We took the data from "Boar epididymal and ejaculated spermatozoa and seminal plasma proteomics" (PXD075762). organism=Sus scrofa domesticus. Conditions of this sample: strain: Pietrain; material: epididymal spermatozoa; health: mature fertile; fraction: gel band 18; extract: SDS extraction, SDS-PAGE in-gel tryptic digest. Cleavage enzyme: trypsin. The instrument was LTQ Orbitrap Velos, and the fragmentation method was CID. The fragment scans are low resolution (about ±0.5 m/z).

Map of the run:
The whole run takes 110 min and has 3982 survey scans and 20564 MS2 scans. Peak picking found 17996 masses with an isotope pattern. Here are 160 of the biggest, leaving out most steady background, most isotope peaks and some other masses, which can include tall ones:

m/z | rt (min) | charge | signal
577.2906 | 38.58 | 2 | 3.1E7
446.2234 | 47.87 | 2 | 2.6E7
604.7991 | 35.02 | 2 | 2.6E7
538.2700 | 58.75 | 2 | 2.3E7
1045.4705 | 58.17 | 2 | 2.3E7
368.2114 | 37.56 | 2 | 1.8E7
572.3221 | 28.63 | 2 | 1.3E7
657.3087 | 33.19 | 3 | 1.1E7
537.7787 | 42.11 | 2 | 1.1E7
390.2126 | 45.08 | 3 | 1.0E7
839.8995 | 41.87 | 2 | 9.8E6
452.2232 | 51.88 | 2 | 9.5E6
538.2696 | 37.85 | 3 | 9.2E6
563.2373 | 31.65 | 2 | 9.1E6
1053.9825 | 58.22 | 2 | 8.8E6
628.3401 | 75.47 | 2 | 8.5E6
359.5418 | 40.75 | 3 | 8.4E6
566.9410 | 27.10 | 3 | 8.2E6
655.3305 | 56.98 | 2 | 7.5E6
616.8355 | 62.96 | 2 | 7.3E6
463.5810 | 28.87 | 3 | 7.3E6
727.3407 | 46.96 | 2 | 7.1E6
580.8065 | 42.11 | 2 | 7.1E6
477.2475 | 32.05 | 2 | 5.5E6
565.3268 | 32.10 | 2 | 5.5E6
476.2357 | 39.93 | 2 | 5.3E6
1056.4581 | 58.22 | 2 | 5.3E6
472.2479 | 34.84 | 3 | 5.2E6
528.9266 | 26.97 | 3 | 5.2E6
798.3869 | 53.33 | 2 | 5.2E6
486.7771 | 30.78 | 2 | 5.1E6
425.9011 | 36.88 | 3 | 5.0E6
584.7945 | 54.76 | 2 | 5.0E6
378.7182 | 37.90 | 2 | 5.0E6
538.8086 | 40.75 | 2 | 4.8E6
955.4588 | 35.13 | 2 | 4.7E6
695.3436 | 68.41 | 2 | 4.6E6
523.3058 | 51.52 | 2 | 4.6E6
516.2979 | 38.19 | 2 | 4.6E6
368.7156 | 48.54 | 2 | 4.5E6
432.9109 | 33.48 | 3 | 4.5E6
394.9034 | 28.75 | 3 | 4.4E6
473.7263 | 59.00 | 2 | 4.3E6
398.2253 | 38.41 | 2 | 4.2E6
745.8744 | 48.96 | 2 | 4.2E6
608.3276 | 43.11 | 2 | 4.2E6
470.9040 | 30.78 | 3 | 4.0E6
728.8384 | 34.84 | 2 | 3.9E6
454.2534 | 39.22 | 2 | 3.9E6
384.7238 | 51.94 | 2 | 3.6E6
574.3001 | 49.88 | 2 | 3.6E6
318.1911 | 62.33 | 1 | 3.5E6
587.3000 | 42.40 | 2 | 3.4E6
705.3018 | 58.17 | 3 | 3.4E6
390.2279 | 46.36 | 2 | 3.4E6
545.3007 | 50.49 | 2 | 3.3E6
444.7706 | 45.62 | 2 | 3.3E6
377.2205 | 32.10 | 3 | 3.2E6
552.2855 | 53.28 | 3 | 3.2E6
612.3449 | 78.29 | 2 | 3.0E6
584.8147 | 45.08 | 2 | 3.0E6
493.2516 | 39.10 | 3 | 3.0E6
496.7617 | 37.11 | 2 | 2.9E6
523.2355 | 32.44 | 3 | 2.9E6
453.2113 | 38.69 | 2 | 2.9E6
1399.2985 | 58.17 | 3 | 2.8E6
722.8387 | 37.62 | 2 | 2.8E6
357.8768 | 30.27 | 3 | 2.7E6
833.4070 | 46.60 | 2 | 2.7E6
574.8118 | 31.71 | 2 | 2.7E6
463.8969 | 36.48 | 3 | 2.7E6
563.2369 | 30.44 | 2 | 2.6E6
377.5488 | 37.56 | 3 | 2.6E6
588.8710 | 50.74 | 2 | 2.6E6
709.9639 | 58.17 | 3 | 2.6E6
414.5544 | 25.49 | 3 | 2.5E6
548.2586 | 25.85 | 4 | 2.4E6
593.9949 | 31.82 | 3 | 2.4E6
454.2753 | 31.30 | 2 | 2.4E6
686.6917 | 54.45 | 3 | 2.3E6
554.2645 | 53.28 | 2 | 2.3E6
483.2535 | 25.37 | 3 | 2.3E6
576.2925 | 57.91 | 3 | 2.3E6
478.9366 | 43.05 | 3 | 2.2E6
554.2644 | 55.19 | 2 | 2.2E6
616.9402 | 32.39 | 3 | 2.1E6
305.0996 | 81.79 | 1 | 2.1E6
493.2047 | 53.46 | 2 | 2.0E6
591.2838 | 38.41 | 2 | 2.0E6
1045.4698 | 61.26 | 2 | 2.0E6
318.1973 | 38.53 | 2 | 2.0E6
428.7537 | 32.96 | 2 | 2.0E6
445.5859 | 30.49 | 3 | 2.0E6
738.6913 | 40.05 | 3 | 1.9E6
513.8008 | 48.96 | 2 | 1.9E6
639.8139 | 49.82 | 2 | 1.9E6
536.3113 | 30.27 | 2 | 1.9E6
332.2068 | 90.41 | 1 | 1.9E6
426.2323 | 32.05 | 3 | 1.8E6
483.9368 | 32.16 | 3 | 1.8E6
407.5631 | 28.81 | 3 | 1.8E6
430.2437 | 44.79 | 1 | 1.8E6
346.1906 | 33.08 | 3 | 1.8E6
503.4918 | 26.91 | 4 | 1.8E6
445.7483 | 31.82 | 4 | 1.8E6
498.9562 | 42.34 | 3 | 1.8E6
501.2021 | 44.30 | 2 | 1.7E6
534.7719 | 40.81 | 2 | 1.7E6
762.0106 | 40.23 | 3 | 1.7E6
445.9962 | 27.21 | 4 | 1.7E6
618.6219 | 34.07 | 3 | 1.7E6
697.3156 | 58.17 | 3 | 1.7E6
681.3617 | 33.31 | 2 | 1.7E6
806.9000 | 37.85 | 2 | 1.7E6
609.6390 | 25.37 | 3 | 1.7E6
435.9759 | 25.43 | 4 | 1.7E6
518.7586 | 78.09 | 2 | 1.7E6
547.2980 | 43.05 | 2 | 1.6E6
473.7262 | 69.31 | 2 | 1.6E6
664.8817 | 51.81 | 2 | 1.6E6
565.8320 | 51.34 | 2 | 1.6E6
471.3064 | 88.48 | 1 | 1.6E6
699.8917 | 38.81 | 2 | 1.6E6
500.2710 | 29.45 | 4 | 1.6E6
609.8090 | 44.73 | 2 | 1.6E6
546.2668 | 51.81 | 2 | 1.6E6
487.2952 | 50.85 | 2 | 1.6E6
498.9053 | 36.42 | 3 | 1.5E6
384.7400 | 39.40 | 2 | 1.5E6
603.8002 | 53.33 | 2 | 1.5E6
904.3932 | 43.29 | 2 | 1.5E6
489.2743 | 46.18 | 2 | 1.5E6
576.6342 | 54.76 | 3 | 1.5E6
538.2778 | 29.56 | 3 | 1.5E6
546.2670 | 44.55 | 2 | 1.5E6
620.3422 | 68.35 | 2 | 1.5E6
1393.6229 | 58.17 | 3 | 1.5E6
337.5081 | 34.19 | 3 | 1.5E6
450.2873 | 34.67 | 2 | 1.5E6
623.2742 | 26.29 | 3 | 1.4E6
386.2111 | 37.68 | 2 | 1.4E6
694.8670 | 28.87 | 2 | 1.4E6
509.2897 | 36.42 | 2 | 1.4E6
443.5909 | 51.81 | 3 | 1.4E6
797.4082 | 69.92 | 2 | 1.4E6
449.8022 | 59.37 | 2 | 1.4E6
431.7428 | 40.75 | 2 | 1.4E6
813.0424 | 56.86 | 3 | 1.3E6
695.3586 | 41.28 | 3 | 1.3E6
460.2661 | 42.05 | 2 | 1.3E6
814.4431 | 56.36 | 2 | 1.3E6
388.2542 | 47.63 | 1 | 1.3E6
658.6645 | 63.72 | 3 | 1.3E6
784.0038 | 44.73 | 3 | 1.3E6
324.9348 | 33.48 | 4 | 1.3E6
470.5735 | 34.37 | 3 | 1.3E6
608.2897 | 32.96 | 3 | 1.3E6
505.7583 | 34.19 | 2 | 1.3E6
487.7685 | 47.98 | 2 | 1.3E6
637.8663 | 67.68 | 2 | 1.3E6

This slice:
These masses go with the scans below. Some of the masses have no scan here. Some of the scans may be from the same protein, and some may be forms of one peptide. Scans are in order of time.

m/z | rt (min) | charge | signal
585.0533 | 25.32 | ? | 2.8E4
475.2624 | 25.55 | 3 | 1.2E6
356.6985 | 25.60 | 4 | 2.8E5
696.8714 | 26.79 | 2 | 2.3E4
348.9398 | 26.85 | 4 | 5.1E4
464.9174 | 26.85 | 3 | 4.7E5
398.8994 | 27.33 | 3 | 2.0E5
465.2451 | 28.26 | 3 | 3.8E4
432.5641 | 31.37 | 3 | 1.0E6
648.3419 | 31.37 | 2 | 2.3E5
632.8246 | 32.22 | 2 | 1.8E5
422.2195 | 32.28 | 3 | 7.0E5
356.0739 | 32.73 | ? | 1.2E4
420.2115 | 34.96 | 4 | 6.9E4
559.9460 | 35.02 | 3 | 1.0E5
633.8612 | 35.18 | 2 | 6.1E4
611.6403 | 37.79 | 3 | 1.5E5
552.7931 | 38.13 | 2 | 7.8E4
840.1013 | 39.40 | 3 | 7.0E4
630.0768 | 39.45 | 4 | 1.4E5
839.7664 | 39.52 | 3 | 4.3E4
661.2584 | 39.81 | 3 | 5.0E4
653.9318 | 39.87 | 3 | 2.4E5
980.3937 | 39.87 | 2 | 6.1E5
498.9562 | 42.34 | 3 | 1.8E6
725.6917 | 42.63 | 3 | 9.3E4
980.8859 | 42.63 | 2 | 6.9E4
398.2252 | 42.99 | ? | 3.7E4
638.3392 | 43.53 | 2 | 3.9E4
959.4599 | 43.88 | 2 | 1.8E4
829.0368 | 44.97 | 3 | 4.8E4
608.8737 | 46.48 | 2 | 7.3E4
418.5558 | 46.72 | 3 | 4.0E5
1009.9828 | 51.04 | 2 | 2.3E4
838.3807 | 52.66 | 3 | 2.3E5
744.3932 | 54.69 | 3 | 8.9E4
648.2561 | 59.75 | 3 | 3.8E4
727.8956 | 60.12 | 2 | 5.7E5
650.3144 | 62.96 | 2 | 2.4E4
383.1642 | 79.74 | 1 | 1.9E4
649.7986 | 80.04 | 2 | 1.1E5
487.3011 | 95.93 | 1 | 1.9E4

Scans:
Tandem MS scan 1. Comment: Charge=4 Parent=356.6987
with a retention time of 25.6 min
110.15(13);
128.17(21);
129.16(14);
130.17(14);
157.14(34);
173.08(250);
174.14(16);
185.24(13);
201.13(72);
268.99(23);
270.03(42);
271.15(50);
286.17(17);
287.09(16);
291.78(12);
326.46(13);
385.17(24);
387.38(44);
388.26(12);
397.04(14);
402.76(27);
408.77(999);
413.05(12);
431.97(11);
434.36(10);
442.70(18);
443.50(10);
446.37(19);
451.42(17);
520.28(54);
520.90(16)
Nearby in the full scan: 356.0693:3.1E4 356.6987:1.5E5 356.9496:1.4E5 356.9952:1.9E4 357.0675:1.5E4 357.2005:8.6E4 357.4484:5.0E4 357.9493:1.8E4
Suggested sequence: SIAIHEPQC[+57.0215]LKK
Confidence: 0.95
Protein: C2HC/C3H-type domain-containing protein (A0A8D1IDI5)
What each peak is:
| m/z | ion |
|---|---|
| 173.08 | a2 |
| 201.13 | b2 |
| 385.17 | b4 |
| 387.38 | y6^2 |
| 408.77 | y10^3 |
| 520.28 | y8^2 |

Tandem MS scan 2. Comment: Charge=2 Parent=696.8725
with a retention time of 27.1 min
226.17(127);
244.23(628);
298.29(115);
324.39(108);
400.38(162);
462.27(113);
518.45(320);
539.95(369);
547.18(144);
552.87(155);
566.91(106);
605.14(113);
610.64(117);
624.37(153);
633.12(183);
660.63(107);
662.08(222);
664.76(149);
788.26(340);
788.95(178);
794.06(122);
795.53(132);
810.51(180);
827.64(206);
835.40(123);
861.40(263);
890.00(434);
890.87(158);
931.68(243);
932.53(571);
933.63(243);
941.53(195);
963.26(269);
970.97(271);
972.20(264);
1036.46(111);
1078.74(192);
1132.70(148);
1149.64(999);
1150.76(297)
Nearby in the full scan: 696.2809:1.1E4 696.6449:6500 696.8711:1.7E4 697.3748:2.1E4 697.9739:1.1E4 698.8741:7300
Suggested sequence: KWHNENNLLPK
Confidence: 0.99
Protein: C2HC/C3H-type domain-containing protein (A0A8D1IDI5)
What each peak is:
| m/z | ion |
|---|---|
| 226.17 | y2-H2O |
| 244.23 | y2 |
| 298.29 | b2-NH3 |
| 462.27 | b7^2 or y8-H2O^2 |
| 539.95 | y9^2 |
| 633.12 | y10^2 |
| 810.51 | y7-NH3 |
| 827.64 | y7 |
| 941.53 | y8 |
| 1036.46 | b8 |
| 1078.74 | y9 |
| 1132.70 | b9-NH3 |
| 1149.64 | b9 |
| 1150.76 | b9 iso1 |

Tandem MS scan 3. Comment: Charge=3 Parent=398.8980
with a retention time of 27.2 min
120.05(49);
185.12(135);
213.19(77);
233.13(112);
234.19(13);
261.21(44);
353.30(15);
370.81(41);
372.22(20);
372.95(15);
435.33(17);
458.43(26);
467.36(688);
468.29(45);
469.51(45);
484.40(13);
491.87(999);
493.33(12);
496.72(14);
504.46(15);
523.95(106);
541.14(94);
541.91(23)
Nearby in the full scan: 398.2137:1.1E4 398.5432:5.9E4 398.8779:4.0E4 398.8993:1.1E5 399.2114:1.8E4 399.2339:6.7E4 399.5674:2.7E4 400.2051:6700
Suggested sequence: LVIENPEKPR
Confidence: 0.90
Protein: LYR motif containing 4 (LYRM4, A0A4X1SKN3)
What each peak is:
| m/z | ion |
|---|---|
| 185.12 | a2 |
| 213.19 | b2 |
| 370.81 | y6^2 |
| 491.87 | y8^2 |
| 541.14 | y9^2 |

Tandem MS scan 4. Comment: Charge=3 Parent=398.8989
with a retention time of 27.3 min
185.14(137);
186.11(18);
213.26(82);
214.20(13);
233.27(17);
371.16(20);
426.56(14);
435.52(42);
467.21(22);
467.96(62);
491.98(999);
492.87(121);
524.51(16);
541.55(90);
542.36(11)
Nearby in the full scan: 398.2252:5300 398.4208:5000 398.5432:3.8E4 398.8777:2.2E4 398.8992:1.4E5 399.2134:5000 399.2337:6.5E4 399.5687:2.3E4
Same precursor as scan 3 and at about the same time. The peaks in common include scan 3's b2, y6^2, y8^2 and y9^2.
Suggested sequence: LVIENPEKPR
Confidence: 0.90
Protein: LYR motif containing 4 (LYRM4, A0A4X1SKN3)
What each peak is:
| m/z | ion |
|---|---|
| 185.14 | a2 |
| 213.26 | b2 |
| 371.16 | y6^2 |
| 435.52 | y7^2 |
| 491.98 | y8^2 |
| 541.55 | y9^2 |

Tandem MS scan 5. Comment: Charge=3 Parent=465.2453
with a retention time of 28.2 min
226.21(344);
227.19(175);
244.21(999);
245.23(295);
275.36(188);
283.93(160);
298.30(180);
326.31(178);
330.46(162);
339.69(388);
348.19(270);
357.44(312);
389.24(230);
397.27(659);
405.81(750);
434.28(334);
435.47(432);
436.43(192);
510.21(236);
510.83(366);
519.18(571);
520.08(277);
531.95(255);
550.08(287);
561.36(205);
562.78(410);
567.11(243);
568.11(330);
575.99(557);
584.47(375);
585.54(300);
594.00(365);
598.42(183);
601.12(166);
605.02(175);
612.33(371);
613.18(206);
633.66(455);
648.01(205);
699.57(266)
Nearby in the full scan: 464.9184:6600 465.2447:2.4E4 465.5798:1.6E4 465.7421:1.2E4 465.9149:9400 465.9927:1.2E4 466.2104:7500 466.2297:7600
Suggested sequence: KWHNEN[+0.9840]NLLPK
Confidence: 0.80
Alternatives: KWHN[+0.9840]ENNLLPK [0.15]
Protein: C2HC/C3H-type domain-containing protein (A0A8D1IDI5)
What each peak is for the leading candidate:
| m/z | ion |
|---|---|
| 226.21 | y2-H2O |
| 244.21 | y2 |
| 298.30 | b2-NH3 |
| 348.19 | b5^2 |
| 357.44 | y3 |
| 405.81 | b6^2 |
| 519.18 | b8^2 |
| 567.11 | b9-H2O^2 |
| 575.99 | b9^2 |
| 584.47 | y5 |
| 633.66 | y10^2 |
| 699.57 | y6 |

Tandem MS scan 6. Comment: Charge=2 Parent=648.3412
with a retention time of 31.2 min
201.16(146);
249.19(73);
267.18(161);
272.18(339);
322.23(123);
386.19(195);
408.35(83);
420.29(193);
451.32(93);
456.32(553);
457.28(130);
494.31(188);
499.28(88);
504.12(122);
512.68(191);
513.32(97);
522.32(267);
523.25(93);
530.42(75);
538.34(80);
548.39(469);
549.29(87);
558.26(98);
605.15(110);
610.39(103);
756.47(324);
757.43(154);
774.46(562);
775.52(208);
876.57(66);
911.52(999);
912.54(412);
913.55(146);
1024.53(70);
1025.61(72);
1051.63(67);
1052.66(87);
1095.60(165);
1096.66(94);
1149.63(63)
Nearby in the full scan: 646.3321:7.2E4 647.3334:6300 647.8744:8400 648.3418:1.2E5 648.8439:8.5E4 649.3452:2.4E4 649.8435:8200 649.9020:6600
Suggested sequence: SIAIHEPQC[+57.0215]LK
Confidence: 0.95
Protein: C2HC/C3H-type domain-containing protein (A0A8D1IDI5)
What each peak is:
| m/z | ion |
|---|---|
| 201.16 | b2 |
| 272.18 | b3 |
| 420.29 | y3 |
| 456.32 | y7^2 |
| 494.31 | a5 |
| 522.32 | b5 |
| 523.25 | b5 iso1 |
| 530.42 | y4-H2O |
| 548.39 | y4 |
| 549.29 | y4 iso1 |
| 605.15 | y10^2 |
| 774.46 | y6 |
| 775.52 | y6 iso1 |
| 876.57 | b8 |
| 911.52 | y7 |
| 912.54 | y7 iso1 |
| 1024.53 | y8 |
| 1095.60 | y9 |
| 1096.66 | y9 iso1 |
| 1149.63 | b10 |

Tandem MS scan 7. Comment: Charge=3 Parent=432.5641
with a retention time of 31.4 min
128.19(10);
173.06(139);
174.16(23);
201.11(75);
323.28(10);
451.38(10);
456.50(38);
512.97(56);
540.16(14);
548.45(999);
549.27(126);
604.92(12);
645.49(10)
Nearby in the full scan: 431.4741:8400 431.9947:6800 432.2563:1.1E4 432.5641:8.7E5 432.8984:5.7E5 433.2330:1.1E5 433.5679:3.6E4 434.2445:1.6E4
Suggested sequence: SIAIHEPQC[+57.0215]LK
Confidence: 0.99
Protein: C2HC/C3H-type domain-containing protein (A0A8D1IDI5)
What each peak is:
| m/z | ion |
|---|---|
| 173.06 | a2 |
| 201.11 | b2 |
| 456.50 | y7^2 |
| 512.97 | y8^2 |
| 548.45 | y4 or y9^2 |
| 645.49 | y5 |

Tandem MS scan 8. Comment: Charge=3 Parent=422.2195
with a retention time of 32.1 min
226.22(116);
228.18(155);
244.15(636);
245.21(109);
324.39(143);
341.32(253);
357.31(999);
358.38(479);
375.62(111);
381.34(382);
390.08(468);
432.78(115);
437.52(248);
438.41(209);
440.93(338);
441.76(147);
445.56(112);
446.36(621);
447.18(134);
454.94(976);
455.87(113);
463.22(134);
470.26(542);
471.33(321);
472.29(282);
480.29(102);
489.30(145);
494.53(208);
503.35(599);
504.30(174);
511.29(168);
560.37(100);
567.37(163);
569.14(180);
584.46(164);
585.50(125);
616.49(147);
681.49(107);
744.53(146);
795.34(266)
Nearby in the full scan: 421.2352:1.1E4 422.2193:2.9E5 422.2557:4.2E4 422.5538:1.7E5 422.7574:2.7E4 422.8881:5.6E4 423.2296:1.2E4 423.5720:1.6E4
Suggested sequence: WHNENNLLPK
Confidence: 0.99
Protein: C2HC/C3H-type domain-containing protein (A0A8D1IDI5)
What each peak is:
| m/z | ion |
|---|---|
| 226.22 | y2-H2O |
| 244.15 | y2 |
| 324.39 | b2 |
| 341.32 | b5^2 |
| 357.31 | y3 |
| 454.94 | b7^2 |
| 470.26 | y4 |
| 511.29 | b8^2 |
| 567.37 | b4 |
| 584.46 | y5 |
| 681.49 | b5 or y6-NH3 |
| 795.34 | b6 |

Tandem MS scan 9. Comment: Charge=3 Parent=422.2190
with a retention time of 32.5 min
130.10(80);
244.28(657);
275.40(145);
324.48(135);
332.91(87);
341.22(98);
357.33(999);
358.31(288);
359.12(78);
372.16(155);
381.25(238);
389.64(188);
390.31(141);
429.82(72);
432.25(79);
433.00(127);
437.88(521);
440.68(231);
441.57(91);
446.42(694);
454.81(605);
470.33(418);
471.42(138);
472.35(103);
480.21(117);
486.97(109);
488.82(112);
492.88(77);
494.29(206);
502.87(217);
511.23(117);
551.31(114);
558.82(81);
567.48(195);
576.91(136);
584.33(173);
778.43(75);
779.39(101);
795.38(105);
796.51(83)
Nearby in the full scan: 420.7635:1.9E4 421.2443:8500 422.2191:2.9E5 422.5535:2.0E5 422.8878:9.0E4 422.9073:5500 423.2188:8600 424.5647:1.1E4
Same precursor as scan 8 and at about the same time. Recurring here: scan 8's b5^2, b6, b7^2, b8^2, y2, y3, y4 and y5.
Suggested sequence: WHNENNLLPK
Confidence: 0.99
Protein: C2HC/C3H-type domain-containing protein (A0A8D1IDI5)
What each peak is:
| m/z | ion |
|---|---|
| 130.10 | y1-NH3 |
| 244.28 | y2 |
| 341.22 | b5^2 |
| 357.33 | y3 |
| 358.31 | y3 iso1 |
| 454.81 | b7^2 |
| 470.33 | y4 |
| 511.23 | b8^2 |
| 567.48 | b4 or y5-NH3 |
| 584.33 | y5 |
| 778.43 | b6-NH3 |
| 795.38 | b6 |

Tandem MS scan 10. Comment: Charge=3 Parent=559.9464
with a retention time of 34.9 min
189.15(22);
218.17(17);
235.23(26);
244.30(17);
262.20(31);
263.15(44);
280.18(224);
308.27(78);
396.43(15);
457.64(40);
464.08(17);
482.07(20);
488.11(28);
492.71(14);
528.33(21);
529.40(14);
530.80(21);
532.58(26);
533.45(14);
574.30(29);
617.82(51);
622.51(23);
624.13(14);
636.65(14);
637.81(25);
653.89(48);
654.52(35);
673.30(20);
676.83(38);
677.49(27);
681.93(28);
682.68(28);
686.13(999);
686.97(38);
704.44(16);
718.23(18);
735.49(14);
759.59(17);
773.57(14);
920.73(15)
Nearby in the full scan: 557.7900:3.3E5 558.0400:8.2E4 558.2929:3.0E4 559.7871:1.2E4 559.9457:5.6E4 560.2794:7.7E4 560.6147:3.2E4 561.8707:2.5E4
Suggested sequence: C[+57.0215]FPGYGM[+15.9949]NILKHPK
Confidence: 0.98
Protein: Zona pellucida-binding protein 1 (ZPBP, Q29108)
What each peak is:
| m/z | ion |
|---|---|
| 280.18 | a2 |
| 308.27 | b2 |
| 622.51 | y5 |
| 686.13 | y12^2 |

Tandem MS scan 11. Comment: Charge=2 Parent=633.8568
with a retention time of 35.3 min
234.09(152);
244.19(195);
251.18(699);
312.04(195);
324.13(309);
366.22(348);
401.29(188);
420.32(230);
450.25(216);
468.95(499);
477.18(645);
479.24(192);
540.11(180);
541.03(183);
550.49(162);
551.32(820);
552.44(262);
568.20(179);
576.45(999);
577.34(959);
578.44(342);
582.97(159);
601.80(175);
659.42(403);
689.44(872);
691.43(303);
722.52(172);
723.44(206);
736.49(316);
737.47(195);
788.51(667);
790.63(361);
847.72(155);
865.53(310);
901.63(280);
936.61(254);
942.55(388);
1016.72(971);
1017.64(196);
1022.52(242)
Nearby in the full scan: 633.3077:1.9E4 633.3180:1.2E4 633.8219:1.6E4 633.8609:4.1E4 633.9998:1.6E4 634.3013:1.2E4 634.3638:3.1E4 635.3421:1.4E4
Suggested sequence: IHDLVLVGGSTR
Confidence: 0.45
Alternatives: IHDIVLVGGSTR [0.45]
Protein: Heat shock 70 kDa protein 1-like (HSPA1L, A5A8V7) (or a close relative)
What each peak is for the leading candidate:
| m/z | ion |
|---|---|
| 251.18 | b2 |
| 366.22 | b3 |
| 420.32 | y4 |
| 477.18 | y5 |
| 479.24 | b4 |
| 550.49 | a5 |
| 576.45 | y6 |
| 689.44 | y7 |
| 691.43 | b6 |
| 788.51 | y8 |
| 790.63 | b7 |
| 901.63 | y9 |
| 1016.72 | y10 |
| 1017.64 | y10 iso1 |

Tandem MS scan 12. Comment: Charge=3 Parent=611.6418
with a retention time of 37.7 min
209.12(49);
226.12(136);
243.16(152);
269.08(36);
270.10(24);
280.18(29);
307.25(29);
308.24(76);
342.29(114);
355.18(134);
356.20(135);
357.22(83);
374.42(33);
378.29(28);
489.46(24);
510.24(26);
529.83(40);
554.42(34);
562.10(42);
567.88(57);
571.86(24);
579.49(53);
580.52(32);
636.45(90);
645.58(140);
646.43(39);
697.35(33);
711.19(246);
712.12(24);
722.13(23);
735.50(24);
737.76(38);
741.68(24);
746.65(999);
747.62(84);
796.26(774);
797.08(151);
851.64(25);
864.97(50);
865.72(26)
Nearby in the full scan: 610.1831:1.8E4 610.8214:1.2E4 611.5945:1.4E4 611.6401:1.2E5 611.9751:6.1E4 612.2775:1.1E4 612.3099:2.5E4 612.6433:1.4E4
Suggested sequence: NQVAMNPQNTVFDAKR
Confidence: 0.99
Protein: Heat shock 70 kDa protein 1-like (HSPA1L, A5A8V7)
What each peak is:
| m/z | ion |
|---|---|
| 226.12 | b2-NH3 |
| 243.16 | b2 |
| 342.29 | b3 |
| 356.20 | y3-H2O |
| 374.42 | y3 |
| 489.46 | y4 |
| 636.45 | y5 |
| 645.58 | y11^2 |
| 711.19 | y12^2 |
| 735.50 | y6 |
| 746.65 | y13^2 |
| 796.26 | y14^2 |

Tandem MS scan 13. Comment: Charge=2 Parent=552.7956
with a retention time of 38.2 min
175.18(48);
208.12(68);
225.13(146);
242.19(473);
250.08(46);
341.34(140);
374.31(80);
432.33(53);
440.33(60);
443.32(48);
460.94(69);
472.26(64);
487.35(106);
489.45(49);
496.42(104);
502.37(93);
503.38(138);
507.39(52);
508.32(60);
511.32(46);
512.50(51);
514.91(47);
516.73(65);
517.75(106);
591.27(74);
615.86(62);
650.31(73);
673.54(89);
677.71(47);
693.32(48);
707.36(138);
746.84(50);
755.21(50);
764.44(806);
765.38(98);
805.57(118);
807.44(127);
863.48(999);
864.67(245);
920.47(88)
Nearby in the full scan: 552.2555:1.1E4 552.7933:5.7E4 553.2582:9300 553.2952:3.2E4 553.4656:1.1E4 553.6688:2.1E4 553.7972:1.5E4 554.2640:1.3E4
Suggested sequence: LQVGGFEQAR
Confidence: 0.99
Protein: Mitochondrial thiamine pyrophosphate carrier (A0A8D0V532)
What each peak is:
| m/z | ion |
|---|---|
| 175.18 | y1 |
| 225.13 | b2-NH3 |
| 242.19 | b2 |
| 341.34 | b3 |
| 374.31 | y3 |
| 432.33 | y8^2 |
| 487.35 | y9-H2O^2 |
| 496.42 | y9^2 |
| 503.38 | y4 |
| 650.31 | y5 |
| 707.36 | y6 |
| 764.44 | y7 |
| 765.38 | y7 iso1 |
| 863.48 | y8 |
| 864.67 | y8 iso1 |

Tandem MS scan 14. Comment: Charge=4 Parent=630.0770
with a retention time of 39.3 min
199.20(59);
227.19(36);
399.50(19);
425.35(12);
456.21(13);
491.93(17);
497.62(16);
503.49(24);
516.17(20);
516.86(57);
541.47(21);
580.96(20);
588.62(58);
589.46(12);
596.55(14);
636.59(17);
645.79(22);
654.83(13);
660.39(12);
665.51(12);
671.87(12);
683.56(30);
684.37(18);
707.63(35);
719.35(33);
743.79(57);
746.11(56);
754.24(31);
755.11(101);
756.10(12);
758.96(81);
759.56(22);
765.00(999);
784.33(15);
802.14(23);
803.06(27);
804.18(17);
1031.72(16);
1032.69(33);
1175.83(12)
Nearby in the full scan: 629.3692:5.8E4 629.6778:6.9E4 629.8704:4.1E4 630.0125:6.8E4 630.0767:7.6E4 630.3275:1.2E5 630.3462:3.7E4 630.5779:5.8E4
Suggested sequence: LIGDAAKNQVAM[+15.9949]NPQNTVFDAKR
Confidence: 0.99
Protein: Heat shock 70 kDa protein 1-like (HSPA1L, A5A8V7)
What each peak is:
| m/z | ion |
|---|---|
| 199.20 | a2 |
| 227.19 | b2 |
| 503.49 | y13^3 |
| 588.62 | y10^2 |
| 645.79 | y11^2 |
| 683.56 | y18^3 |

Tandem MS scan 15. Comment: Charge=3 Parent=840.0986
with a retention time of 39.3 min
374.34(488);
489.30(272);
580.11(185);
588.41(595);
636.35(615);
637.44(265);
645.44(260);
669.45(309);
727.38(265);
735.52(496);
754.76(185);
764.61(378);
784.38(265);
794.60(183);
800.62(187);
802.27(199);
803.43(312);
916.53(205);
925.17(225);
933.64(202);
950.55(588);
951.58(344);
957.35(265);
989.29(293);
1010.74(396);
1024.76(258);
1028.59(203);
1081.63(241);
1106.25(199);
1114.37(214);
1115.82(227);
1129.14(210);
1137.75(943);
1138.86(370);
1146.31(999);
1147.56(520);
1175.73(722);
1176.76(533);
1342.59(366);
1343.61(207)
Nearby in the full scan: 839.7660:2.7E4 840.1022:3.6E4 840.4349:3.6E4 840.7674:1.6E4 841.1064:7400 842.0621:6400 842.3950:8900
Suggested sequence: LIGDAAKNQVAM[+15.9949]NPQNTVFDAKR selected as M+1
Confidence: 0.75
Alternatives: LIGDAAKNQVAM[+15.9949]N[+0.9840]PQNTVFDAKR [0.10]
Protein: Heat shock 70 kDa protein 1-like (HSPA1L, A5A8V7)
What each peak is for the leading candidate:
| m/z | ion |
|---|---|
| 374.34 | y3 |
| 489.30 | y4 |
| 588.41 | y10^2 |
| 636.35 | y5 |
| 637.44 | y5 iso1 |
| 645.44 | y11^2 |
| 669.45 | b7 |
| 735.52 | y6 |
| 754.76 | y13^2 |
| 764.61 | y21^3 |
| 784.38 | b15^2 |
| 802.27 | y22^3 |
| 925.17 | y16^2 |
| 950.55 | y8 |
| 951.58 | y8 iso1 |
| 989.29 | y17^2 |
| 1010.74 | b10 |
| 1024.76 | y18^2 |
| 1081.63 | b11 |
| 1146.31 | y21^2 |
| 1175.73 | y10 |
| 1176.76 | y10 iso1 |
| 1342.59 | b13 |
| 1343.61 | b13 iso1 |

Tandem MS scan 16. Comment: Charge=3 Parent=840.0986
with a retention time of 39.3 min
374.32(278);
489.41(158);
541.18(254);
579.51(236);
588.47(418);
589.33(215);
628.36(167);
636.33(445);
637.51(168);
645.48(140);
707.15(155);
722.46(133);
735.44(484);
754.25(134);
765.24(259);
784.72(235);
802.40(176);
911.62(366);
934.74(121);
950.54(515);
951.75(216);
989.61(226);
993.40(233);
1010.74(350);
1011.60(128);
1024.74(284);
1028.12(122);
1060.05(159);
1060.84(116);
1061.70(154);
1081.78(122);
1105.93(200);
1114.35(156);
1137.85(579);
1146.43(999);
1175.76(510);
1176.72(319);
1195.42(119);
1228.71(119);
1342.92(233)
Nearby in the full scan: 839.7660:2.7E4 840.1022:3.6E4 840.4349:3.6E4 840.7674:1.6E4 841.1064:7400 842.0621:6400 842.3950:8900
Suggested sequence: LIGDAAKNQVAM[+15.9949]NPQNTVFDAKR selected as M+1
Confidence: 0.80
Protein: Heat shock 70 kDa protein 1-like (HSPA1L, A5A8V7), if the peptide is right
What each peak is:
| m/z | ion |
|---|---|
| 374.32 | y3 |
| 489.41 | y4 |
| 541.18 | b6 or b11^2 |
| 588.47 | y10^2 |
| 636.33 | y5 |
| 637.51 | y5 iso1 |
| 645.48 | y11^2 |
| 707.15 | y19^3 |
| 735.44 | y6 |
| 754.25 | y13^2 |
| 784.72 | b15^2 |
| 802.40 | y22^3 |
| 911.62 | b9 |
| 950.54 | y8 |
| 1010.74 | b10 |
| 1011.60 | b10 iso1 |
| 1024.74 | y18^2 |
| 1060.05 | y19^2 |
| 1061.70 | y9-NH3 |
| 1081.78 | b11 |
| 1146.43 | y21^2 |
| 1175.76 | y10 |
| 1176.72 | y10 iso1 |
| 1228.71 | b12 |
| 1342.92 | b13 |

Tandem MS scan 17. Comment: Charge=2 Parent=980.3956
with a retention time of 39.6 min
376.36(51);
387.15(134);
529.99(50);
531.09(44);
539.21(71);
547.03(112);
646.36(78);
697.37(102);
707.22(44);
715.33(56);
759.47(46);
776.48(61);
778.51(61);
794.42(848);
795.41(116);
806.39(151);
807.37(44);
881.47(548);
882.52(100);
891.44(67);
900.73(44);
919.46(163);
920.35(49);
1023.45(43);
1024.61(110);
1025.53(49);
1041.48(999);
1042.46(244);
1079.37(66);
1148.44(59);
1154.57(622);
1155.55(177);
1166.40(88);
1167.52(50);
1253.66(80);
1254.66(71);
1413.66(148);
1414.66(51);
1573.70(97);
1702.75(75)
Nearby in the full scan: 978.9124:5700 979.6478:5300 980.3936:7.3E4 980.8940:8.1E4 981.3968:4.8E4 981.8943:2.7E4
Suggested sequence: C[+57.0215]PEC[+57.0215]C[+57.0215]VIC[+57.0215]SPGTYNSR
Confidence: 0.99
Protein: Zona pellucida-binding protein 1 (ZPBP, Q29108)
What each peak is:
| m/z | ion |
|---|---|
| 376.36 | y3 |
| 387.15 | b3 |
| 539.21 | y4 |
| 547.03 | b4 |
| 697.37 | y6 |
| 707.22 | b5 |
| 776.48 | y7-H2O |
| 794.42 | y7 |
| 795.41 | y7 iso1 |
| 806.39 | b6 |
| 807.37 | b6 iso1 |
| 881.47 | y8 |
| 882.52 | y8 iso1 |
| 891.44 | a7 |
| 919.46 | b7 |
| 920.35 | b7 iso1 |
| 1023.45 | y9-H2O |
| 1041.48 | y9 |
| 1042.46 | y9 iso1 |
| 1079.37 | b8 |
| 1148.44 | b9-H2O |
| 1154.57 | y10 |
| 1155.55 | y10 iso1 |
| 1166.40 | b9 |
| 1167.52 | b9 iso1 |
| 1253.66 | y11 |
| 1254.66 | y11 iso1 |
| 1413.66 | y12 |
| 1414.66 | y12 iso1 |
| 1573.70 | y13 |
| 1702.75 | y14 |

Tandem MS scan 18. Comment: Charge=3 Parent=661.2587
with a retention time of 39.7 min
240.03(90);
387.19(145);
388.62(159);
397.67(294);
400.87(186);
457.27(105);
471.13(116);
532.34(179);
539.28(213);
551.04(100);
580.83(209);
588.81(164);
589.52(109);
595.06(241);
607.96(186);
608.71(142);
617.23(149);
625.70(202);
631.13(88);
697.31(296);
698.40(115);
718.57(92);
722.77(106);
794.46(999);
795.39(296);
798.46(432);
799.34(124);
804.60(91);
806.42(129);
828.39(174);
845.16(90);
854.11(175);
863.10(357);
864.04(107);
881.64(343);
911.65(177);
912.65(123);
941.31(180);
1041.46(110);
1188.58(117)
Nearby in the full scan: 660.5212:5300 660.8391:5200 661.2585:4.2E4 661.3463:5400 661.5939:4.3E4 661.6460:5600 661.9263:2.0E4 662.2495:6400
Suggested sequence: no confident match

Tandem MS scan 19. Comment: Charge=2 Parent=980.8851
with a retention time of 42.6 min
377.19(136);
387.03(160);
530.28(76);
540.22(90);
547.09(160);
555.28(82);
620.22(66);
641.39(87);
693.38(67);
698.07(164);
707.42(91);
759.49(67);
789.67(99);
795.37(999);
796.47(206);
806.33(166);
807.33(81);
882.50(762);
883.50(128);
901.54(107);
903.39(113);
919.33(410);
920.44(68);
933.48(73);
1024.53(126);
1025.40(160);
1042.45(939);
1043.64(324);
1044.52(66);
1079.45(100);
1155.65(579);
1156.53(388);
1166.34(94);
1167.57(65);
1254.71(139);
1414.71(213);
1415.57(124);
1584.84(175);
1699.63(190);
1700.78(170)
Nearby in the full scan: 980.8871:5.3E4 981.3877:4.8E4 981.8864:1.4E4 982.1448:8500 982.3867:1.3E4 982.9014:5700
Against scan 17, the neutral mass is about 0.98 Da heavier. The peaks in common include that scan's b3, b4, b5, b6, b7, b8 and b9.
Suggested sequence: C[+57.0215]PEC[+57.0215]C[+57.0215]VIC[+57.0215]SPGTYN[+0.9840]SR
Confidence: 0.98
Protein: Zona pellucida-binding protein 1 (ZPBP, Q29108)
What each peak is:
| m/z | ion |
|---|---|
| 377.19 | y3 |
| 387.03 | b3 |
| 530.28 | b4-NH3 |
| 540.22 | y4 |
| 547.09 | b4 |
| 641.39 | y5 |
| 698.07 | y6 |
| 707.42 | b5 |
| 795.37 | y7 |
| 796.47 | y7 iso1 |
| 806.33 | b6 |
| 807.33 | b6 iso1 |
| 882.50 | y8 |
| 883.50 | y8 iso1 |
| 919.33 | b7 |
| 920.44 | b7 iso1 |
| 1024.53 | y9-H2O |
| 1025.40 | y9-NH3 |
| 1042.45 | y9 |
| 1043.64 | y9 iso1 |
| 1079.45 | b8 |
| 1155.65 | y10 |
| 1156.53 | y10 iso1 |
| 1166.34 | b9 |
| 1254.71 | y11 |
| 1414.71 | y12 |
| 1415.57 | y12 iso1 |
| 1584.84 | b13 |
| 1699.63 | b14 |
| 1700.78 | b14 iso1 |

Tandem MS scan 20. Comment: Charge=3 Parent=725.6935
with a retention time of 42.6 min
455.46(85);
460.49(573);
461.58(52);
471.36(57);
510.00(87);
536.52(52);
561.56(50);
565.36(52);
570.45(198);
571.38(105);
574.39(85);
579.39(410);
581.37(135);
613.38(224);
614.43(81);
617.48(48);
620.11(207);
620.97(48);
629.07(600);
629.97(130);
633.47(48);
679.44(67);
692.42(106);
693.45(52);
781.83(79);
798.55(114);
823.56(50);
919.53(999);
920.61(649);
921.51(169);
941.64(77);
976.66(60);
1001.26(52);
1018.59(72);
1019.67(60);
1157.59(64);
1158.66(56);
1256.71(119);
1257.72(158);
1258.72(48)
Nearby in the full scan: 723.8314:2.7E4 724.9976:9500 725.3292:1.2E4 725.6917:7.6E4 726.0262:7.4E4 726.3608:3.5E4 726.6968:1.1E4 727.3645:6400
Suggested sequence: RGQLSAPAC[+57.0215]SEVPLQDYQR
Confidence: 0.99
Protein: Enoyl-[acyl-carrier-protein] reductase, mitochondrial (MECR, A0A8D1Q9W1)
What each peak is:
| m/z | ion |
|---|---|
| 455.46 | b4 |
| 460.49 | y7^2 |
| 471.36 | b9^2 |
| 510.00 | y8^2 |
| 565.36 | y9-H2O^2 |
| 570.45 | b11-H2O^2 |
| 574.39 | y9^2 |
| 579.39 | b11^2 |
| 581.37 | y4 |
| 613.38 | b6 |
| 614.43 | b6 iso1 |
| 620.11 | b12-H2O^2 |
| 629.07 | b12^2 |
| 692.42 | y5-NH3 or b7-H2O |
| 781.83 | y13^2 |
| 919.53 | y7 |
| 920.61 | y7 iso1 |
| 941.64 | b9 |
| 1018.59 | y8 |
| 1157.59 | b11 |
| 1158.66 | b11 iso1 |
| 1256.71 | b12 |

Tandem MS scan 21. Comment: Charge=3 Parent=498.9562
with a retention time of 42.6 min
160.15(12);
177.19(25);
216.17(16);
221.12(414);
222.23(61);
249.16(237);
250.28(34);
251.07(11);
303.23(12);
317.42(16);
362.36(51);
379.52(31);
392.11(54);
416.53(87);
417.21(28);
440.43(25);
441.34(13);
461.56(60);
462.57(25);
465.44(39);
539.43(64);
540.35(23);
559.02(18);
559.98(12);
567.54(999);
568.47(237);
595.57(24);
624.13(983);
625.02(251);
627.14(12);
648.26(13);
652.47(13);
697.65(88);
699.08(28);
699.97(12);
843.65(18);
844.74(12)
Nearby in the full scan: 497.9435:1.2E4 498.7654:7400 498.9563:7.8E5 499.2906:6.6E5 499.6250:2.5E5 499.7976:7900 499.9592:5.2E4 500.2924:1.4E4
Suggested sequence: TFLPDRLLVHQR
Confidence: 0.50
Alternatives: TFLPDRLIVHQR [0.50]
Protein: C2HC/C3H-type domain-containing protein (A0A8D1IDI5)
What each peak is for the leading candidate:
| m/z | ion |
|---|---|
| 221.12 | a2 or y3^2 |
| 249.16 | b2 |
| 362.36 | b3 |
| 416.53 | y10^3 |
| 440.43 | y3 |
| 461.56 | y7^2 |
| 465.44 | y11^3 |
| 539.43 | y4 |
| 540.35 | y4 iso1 |
| 567.54 | y9^2 |
| 624.13 | y10^2 |
| 697.65 | y11^2 |
| 843.65 | b7 |
| 844.74 | b7 iso1 |

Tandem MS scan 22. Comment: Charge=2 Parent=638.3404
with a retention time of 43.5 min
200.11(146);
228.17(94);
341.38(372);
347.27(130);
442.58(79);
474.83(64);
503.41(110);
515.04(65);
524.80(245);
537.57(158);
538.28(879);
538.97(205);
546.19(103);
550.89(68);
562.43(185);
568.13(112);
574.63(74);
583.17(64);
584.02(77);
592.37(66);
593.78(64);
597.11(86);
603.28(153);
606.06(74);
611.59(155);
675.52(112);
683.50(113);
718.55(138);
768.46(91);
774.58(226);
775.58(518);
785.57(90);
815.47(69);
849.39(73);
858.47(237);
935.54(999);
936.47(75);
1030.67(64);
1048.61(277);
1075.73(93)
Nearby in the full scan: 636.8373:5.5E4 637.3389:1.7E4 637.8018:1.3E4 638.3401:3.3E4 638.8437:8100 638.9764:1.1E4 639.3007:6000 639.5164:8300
Suggested sequence: NLLC[+57.0215]GSGAGVISK
Confidence: 0.99
Protein: Mitochondrial thiamine pyrophosphate carrier (A0A8D0V532)
What each peak is:
| m/z | ion |
|---|---|
| 200.11 | a2 |
| 228.17 | b2 |
| 341.38 | b3 |
| 347.27 | y3 |
| 503.41 | y5 |
| 524.80 | y11^2 |
| 574.63 | y6 |
| 718.55 | y8 |
| 775.58 | y9 |
| 935.54 | y10 |
| 936.47 | y10 iso1 |
| 1030.67 | y11-H2O |
| 1048.61 | y11 |

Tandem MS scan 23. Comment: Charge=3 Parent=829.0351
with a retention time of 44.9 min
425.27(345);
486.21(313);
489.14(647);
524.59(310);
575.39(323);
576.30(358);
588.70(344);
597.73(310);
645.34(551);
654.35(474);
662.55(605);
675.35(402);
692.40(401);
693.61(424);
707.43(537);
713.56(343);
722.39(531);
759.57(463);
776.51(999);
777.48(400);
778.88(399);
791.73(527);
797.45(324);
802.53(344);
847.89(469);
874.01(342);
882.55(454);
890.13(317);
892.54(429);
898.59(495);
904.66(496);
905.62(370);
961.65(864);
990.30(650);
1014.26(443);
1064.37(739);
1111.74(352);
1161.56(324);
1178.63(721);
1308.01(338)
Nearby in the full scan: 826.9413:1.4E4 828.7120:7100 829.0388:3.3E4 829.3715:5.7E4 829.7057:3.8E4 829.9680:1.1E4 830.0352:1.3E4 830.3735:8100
Suggested sequence: none found

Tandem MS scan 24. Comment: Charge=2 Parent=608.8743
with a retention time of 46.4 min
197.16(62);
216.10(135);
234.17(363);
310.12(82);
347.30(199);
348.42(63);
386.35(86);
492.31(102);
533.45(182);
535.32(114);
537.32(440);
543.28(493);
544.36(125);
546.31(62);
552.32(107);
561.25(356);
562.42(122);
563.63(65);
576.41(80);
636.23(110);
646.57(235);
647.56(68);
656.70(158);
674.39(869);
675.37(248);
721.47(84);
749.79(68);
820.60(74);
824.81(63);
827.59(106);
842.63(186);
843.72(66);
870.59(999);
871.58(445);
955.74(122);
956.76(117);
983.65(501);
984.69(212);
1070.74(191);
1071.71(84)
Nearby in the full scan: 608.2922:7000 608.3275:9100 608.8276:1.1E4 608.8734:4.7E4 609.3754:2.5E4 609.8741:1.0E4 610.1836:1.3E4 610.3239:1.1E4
Suggested sequence: RQLYLPVLSK
Confidence: 0.99
Protein: Exportin-1 (XPO1, A0A218PI30)
What each peak is:
| m/z | ion |
|---|---|
| 216.10 | y2-H2O |
| 234.17 | y2 |
| 347.30 | y3 |
| 386.35 | b6^2 |
| 492.31 | b8^2 |
| 533.45 | a4 |
| 543.28 | y5 |
| 561.25 | b4 |
| 562.42 | b4 iso1 |
| 674.39 | b5 |
| 675.37 | b5 iso1 |
| 870.59 | b7 |
| 871.58 | b7 iso1 |
| 983.65 | b8 |
| 984.69 | b8 iso1 |
| 1070.74 | b9 |
| 1071.71 | b9 iso1 |

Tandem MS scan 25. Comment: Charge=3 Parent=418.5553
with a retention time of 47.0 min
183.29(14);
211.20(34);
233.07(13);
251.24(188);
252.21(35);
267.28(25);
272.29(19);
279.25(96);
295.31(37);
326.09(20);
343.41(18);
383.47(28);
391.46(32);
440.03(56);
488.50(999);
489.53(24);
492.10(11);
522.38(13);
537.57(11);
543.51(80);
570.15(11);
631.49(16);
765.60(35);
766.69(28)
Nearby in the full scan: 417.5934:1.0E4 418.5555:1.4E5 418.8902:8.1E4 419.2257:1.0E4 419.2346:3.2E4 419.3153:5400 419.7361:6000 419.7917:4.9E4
Suggested sequence: DYPLPDVAHVK
Confidence: 0.75
Protein: Cytochrome c oxidase subunit 4 (COX4I1, A0A5G2QPD2), if the peptide is right
What each peak is:
| m/z | ion |
|---|---|
| 251.24 | a2 |
| 279.25 | b2 |
| 440.03 | y8^2 |
| 488.50 | y9^2 |
| 765.60 | y7 |

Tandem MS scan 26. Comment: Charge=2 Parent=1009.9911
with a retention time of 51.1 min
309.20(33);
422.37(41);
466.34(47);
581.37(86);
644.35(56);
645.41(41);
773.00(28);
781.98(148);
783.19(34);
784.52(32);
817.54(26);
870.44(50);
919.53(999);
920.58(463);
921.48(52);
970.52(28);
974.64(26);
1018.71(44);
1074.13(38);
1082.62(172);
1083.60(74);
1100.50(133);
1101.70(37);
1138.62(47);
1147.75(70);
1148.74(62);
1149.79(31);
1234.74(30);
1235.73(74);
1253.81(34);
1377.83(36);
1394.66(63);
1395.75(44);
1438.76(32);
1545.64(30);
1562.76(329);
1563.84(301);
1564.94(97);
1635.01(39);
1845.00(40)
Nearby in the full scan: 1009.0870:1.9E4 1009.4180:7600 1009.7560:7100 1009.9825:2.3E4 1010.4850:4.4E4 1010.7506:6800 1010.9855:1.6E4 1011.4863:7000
Against scan 20, this peptide measures about 156.09 Da lighter. Recurring here: that scan's y4, y7, y8 and y13^2. Shifted by that mass: scan 20's b12 to 1100.50 (b11 here).
Suggested sequence: GQLSAPAC[+57.0215]SEVPLQDYQR
Confidence: 0.90
Protein: Enoyl-[acyl-carrier-protein] reductase, mitochondrial (MECR, A0A8D1Q9W1)
What each peak is:
| m/z | ion |
|---|---|
| 466.34 | y3 |
| 581.37 | y4 |
| 773.00 | y13-H2O^2 |
| 781.98 | y13^2 |
| 817.54 | y14^2 |
| 919.53 | y7 |
| 920.58 | y7 iso1 |
| 1018.71 | y8 |
| 1082.62 | b11-H2O |
| 1100.50 | b11 |
| 1147.75 | y9 |
| 1148.74 | y9 iso1 |
| 1234.74 | y10 |
| 1377.83 | y11-NH3 |
| 1394.66 | y11 |
| 1395.75 | y11 iso1 |
| 1438.76 | b14 |
| 1562.76 | y13 |
| 1563.84 | y13 iso1 |
| 1845.00 | b17 |

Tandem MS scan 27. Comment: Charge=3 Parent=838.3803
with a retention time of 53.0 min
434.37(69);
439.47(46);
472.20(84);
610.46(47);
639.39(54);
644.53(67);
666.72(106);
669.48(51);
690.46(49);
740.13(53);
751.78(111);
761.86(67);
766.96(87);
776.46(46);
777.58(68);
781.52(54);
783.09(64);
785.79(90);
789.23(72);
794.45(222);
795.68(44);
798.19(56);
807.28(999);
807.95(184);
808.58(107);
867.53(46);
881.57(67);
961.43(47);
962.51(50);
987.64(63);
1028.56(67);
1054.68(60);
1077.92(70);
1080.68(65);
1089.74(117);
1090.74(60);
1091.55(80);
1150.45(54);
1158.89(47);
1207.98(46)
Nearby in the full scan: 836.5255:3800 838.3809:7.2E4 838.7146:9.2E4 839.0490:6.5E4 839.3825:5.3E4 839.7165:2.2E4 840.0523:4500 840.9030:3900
Suggested sequence: none found

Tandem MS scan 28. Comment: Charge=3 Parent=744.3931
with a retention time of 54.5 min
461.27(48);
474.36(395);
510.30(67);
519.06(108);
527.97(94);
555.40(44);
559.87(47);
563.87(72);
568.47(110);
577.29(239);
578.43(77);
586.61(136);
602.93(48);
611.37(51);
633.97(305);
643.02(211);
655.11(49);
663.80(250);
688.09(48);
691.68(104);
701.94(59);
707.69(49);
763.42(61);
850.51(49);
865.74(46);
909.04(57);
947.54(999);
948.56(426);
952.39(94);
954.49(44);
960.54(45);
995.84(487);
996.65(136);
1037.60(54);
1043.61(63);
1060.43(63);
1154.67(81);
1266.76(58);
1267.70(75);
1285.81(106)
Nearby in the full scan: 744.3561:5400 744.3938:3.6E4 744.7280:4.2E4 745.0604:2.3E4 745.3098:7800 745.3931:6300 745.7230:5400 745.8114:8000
Suggested sequence: QLSSSGRPTASVIPSGVEW[+31.9898]IK
Confidence: 0.35
Protein: Sulfide:quinone oxidoreductase, mitochondrial (SQOR, F1SN58), if the peptide is right
What each peak is:
| m/z | ion |
|---|---|
| 461.27 | y3-NH3 |
| 474.36 | y8^2 |
| 527.97 | b11-H2O^2 |
| 577.29 | y16^3 or b12-H2O^2 |
| 586.61 | b12^2 |
| 633.97 | b13-H2O^2 |
| 643.02 | b13^2 |
| 691.68 | b14^2 |
| 850.51 | y7 |
| 947.54 | y8 |
| 948.56 | y8 iso1 |
| 952.39 | y18^2 |
| 995.84 | y19^2 |
| 1060.43 | y9 |
| 1154.67 | b12-NH3 |
| 1266.76 | b13-H2O |
| 1267.70 | b13-NH3 |

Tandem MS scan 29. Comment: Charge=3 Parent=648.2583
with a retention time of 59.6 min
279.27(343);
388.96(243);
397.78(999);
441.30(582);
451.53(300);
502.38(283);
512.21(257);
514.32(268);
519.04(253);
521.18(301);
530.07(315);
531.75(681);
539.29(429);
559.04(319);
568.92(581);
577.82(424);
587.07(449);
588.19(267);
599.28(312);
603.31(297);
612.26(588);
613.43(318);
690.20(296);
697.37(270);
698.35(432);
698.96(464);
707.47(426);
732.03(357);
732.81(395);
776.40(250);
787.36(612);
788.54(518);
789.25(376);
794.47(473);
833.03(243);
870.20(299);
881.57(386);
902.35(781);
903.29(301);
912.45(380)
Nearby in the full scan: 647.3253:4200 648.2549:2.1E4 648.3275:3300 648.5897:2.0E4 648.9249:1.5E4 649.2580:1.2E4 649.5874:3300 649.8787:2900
Against scan 17, the neutral mass is about 17.02 Da lighter. The peaks in common include that scan's y4, y6, y7 and y8. Shifted by that mass: scan 17's b4 to 530.07, b5 to 690.20, b6 to 789.25, b7 to 902.35.
Suggested sequence: C[+39.9949]PEC[+57.0215]C[+57.0215]VIC[+57.0215]SPGTYNSR
Confidence: 0.70
Protein: Zona pellucida-binding protein 1 (ZPBP, Q29108), if the peptide is right
What each peak is:
| m/z | ion |
|---|---|
| 441.30 | y8^2 |
| 512.21 | b4-H2O or y9-H2O^2 |
| 521.18 | y9^2 |
| 530.07 | b4 |
| 531.75 | b8^2 |
| 539.29 | y4 |
| 577.82 | y10^2 |
| 690.20 | b5 |
| 697.37 | y6 |
| 707.47 | y12^2 |
| 776.40 | y7-H2O |
| 787.36 | y13^2 |
| 789.25 | b6 |
| 794.47 | y7 |
| 881.57 | y8 |
| 902.35 | b7 |
| 903.29 | b7 iso1 |

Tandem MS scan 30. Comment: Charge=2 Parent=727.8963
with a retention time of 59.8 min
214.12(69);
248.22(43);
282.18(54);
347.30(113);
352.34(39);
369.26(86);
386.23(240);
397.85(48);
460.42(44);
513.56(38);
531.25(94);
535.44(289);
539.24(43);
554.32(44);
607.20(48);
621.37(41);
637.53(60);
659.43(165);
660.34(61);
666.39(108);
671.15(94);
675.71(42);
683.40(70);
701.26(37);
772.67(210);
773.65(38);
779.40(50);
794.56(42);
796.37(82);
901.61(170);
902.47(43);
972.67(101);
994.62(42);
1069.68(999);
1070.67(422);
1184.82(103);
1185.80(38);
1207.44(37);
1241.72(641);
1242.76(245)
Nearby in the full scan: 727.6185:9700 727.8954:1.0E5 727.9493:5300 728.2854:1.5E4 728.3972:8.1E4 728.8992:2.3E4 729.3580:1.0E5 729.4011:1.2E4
Suggested sequence: NVGDPAEIQALVTK
Confidence: 0.99
Protein: LYR motif containing 4 (LYRM4, A0A4X1SKN3)
What each peak is:
| m/z | ion |
|---|---|
| 214.12 | b2 |
| 248.22 | y2 |
| 347.30 | y3 |
| 369.26 | b4-NH3 |
| 386.23 | b4 |
| 460.42 | y4 |
| 531.25 | y5 |
| 535.44 | y10^2 |
| 554.32 | b6 |
| 621.37 | y12^2 |
| 659.43 | y6 |
| 660.34 | y6 iso1 |
| 666.39 | b7-NH3 |
| 671.15 | y13^2 |
| 683.40 | b7 |
| 772.67 | y7 |
| 773.65 | y7 iso1 |
| 779.40 | b8-NH3 |
| 796.37 | b8 |
| 901.61 | y8 |
| 902.47 | y8 iso1 |
| 972.67 | y9 |
| 1069.68 | y10 |
| 1070.67 | y10 iso1 |
| 1184.82 | y11 |
| 1185.80 | y11 iso1 |
| 1241.72 | y12 |
| 1242.76 | y12 iso1 |

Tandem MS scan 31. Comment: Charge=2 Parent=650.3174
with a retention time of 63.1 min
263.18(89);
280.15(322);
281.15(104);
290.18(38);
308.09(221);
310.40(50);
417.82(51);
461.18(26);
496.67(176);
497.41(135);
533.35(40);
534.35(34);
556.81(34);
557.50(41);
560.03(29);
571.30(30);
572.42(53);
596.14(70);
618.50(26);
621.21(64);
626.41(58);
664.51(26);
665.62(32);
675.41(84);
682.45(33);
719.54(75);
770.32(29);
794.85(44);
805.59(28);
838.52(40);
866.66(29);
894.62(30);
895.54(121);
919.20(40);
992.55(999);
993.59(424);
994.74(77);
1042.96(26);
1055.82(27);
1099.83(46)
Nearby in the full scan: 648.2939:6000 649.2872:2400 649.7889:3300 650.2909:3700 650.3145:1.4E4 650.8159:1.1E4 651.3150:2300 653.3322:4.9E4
Suggested sequence: C[+57.0215]FPGYGMNILK
Confidence: 0.95
Protein: Zona pellucida-binding protein 1 (ZPBP, Q29108)
What each peak is:
| m/z | ion |
|---|---|
| 280.15 | a2 |
| 290.18 | b2-H2O |
| 308.09 | b2 |
| 496.67 | y9^2 |
| 618.50 | y5 |
| 675.41 | y6 |
| 838.52 | y7 |
| 895.54 | y8 |
| 992.55 | y9 |
| 993.59 | y9 iso1 |

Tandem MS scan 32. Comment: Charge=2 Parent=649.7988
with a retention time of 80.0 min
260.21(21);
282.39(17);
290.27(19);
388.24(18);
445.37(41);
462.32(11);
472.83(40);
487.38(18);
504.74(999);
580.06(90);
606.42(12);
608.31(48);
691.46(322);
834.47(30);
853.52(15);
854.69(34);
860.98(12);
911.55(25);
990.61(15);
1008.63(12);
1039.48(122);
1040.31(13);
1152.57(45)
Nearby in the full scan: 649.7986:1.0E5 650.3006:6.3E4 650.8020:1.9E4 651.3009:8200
Suggested sequence: C[+39.9949]FPGYGM[+15.9949]NILK
Confidence: 0.75
Protein: Zona pellucida-binding protein 1 (ZPBP, Q29108), if the peptide is right
What each peak is:
| m/z | ion |
|---|---|
| 260.21 | y2 |
| 388.24 | b3 |
| 445.37 | b4 |
| 487.38 | y4 |
| 504.74 | y9^2 |
| 608.31 | b5 |
| 691.46 | y6 |
| 854.69 | y7 |
| 911.55 | y8 |
| 1039.48 | b9 |
| 1040.31 | b9 iso1 |
| 1152.57 | b10 |

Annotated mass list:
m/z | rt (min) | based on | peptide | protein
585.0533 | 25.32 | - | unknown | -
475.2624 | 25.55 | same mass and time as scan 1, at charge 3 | SIAIHEPQC[+57.0215]LKK | C2HC/C3H-type domain-containing protein (A0A8D1IDI5)
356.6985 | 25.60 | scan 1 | SIAIHEPQC[+57.0215]LKK | C2HC/C3H-type domain-containing protein (A0A8D1IDI5)
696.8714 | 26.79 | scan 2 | KWHNENNLLPK | C2HC/C3H-type domain-containing protein (A0A8D1IDI5)
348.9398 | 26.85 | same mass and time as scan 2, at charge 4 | KWHNENNLLPK | C2HC/C3H-type domain-containing protein (A0A8D1IDI5)
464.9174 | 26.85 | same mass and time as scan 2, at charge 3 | KWHNENNLLPK | C2HC/C3H-type domain-containing protein (A0A8D1IDI5)
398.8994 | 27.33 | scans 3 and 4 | LVIENPEKPR | LYRM4
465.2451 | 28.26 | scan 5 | KWHNEN[+0.9840]NLLPK (site uncertain) | C2HC/C3H-type domain-containing protein (A0A8D1IDI5)
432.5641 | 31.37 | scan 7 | SIAIHEPQC[+57.0215]LK | C2HC/C3H-type domain-containing protein (A0A8D1IDI5)
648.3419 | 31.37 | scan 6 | SIAIHEPQC[+57.0215]LK | C2HC/C3H-type domain-containing protein (A0A8D1IDI5)
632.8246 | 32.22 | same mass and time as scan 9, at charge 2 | WHNENNLLPK | C2HC/C3H-type domain-containing protein (A0A8D1IDI5)
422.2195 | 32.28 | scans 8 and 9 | WHNENNLLPK | C2HC/C3H-type domain-containing protein (A0A8D1IDI5)
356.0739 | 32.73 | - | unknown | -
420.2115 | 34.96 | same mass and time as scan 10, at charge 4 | C[+57.0215]FPGYGM[+15.9949]NILKHPK | ZPBP
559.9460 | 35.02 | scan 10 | C[+57.0215]FPGYGM[+15.9949]NILKHPK | ZPBP
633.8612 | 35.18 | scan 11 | IHDLVLVGGSTR (I or L uncertain) | HSPA1L (or a close relative)
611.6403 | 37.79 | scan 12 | NQVAMNPQNTVFDAKR | HSPA1L
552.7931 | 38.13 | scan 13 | LQVGGFEQAR | Mitochondrial thiamine pyrophosphate carrier (A0A8D0V532)
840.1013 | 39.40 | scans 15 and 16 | LIGDAAKNQVAM[+15.9949]NPQNTVFDAKR selected as M+1 (uncertain) | HSPA1L, if the peptide is right
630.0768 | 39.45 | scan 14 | LIGDAAKNQVAM[+15.9949]NPQNTVFDAKR | HSPA1L
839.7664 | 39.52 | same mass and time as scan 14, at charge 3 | LIGDAAKNQVAM[+15.9949]NPQNTVFDAKR | HSPA1L
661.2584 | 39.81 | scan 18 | unknown | -
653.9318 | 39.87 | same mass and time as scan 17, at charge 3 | C[+57.0215]PEC[+57.0215]C[+57.0215]VIC[+57.0215]SPGTYNSR | ZPBP
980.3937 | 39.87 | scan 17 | C[+57.0215]PEC[+57.0215]C[+57.0215]VIC[+57.0215]SPGTYNSR | ZPBP
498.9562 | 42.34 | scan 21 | TFLPDRLLVHQR (I or L uncertain) | C2HC/C3H-type domain-containing protein (A0A8D1IDI5)
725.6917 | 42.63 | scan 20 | RGQLSAPAC[+57.0215]SEVPLQDYQR | MECR
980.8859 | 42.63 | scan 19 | C[+57.0215]PEC[+57.0215]C[+57.0215]VIC[+57.0215]SPGTYN[+0.9840]SR | ZPBP
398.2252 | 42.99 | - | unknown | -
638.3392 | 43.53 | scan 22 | NLLC[+57.0215]GSGAGVISK | Mitochondrial thiamine pyrophosphate carrier (A0A8D0V532)
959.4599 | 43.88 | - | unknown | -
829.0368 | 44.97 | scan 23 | unknown | -
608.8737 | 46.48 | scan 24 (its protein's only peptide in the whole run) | RQLYLPVLSK | XPO1 (rests on one peptide)
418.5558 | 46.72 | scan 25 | DYPLPDVAHVK (uncertain) | COX4I1, if the peptide is right
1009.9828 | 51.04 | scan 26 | GQLSAPAC[+57.0215]SEVPLQDYQR | MECR
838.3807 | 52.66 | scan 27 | unknown | -
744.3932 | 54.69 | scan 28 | QLSSSGRPTASVIPSGVEW[+31.9898]IK (only a guess) | SQOR, if the peptide is right
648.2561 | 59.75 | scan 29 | C[+39.9949]PEC[+57.0215]C[+57.0215]VIC[+57.0215]SPGTYNSR (uncertain) | ZPBP, if the peptide is right
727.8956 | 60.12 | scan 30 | NVGDPAEIQALVTK | LYRM4
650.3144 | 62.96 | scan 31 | C[+57.0215]FPGYGMNILK | ZPBP
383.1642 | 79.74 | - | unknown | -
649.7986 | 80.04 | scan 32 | C[+39.9949]FPGYGM[+15.9949]NILK (uncertain) | ZPBP, if the peptide is right
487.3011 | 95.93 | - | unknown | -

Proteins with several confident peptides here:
- Scans 1, 2, 5, 6, 7, 8, 9 and 21: 5 peptides of C2HC/C3H-type domain-containing protein (A0A8D1IDI5). These scans cover residues 173-184 and 368-389 of its 461 residues.
- Scans 3, 4 and 30: 2 peptides of LYR motif containing 4 (LYRM4, A0A4X1SKN3). These scans cover residues 45-58 and 81-90 of its 91 residues.
- Scans 10, 17, 19 and 31: 3 peptides of Zona pellucida-binding protein 1 (ZPBP, Q29108). These scans cover residues 301-330 of its 350 residues. Scans 29 and 32 may belong here too.
- Scans 11, 12, 14 and 15: 3 peptides of Heat shock 70 kDa protein 1-like (HSPA1L, A5A8V7). These scans cover residues 52-74 and 333-344 of its 641 residues. 1 of the peptides could also come from a close relative. Scan 16 may belong here too.
- Scans 13 and 22: 2 peptides of Mitochondrial thiamine pyrophosphate carrier (A0A8D0V532). These scans cover residues 219-231 and 244-253 of its 318 residues.
- Scans 20 and 26: 2 peptides of Enoyl-[acyl-carrier-protein] reductase, mitochondrial (MECR, A0A8D1Q9W1). These scans cover residues 389-407 of its 426 residues.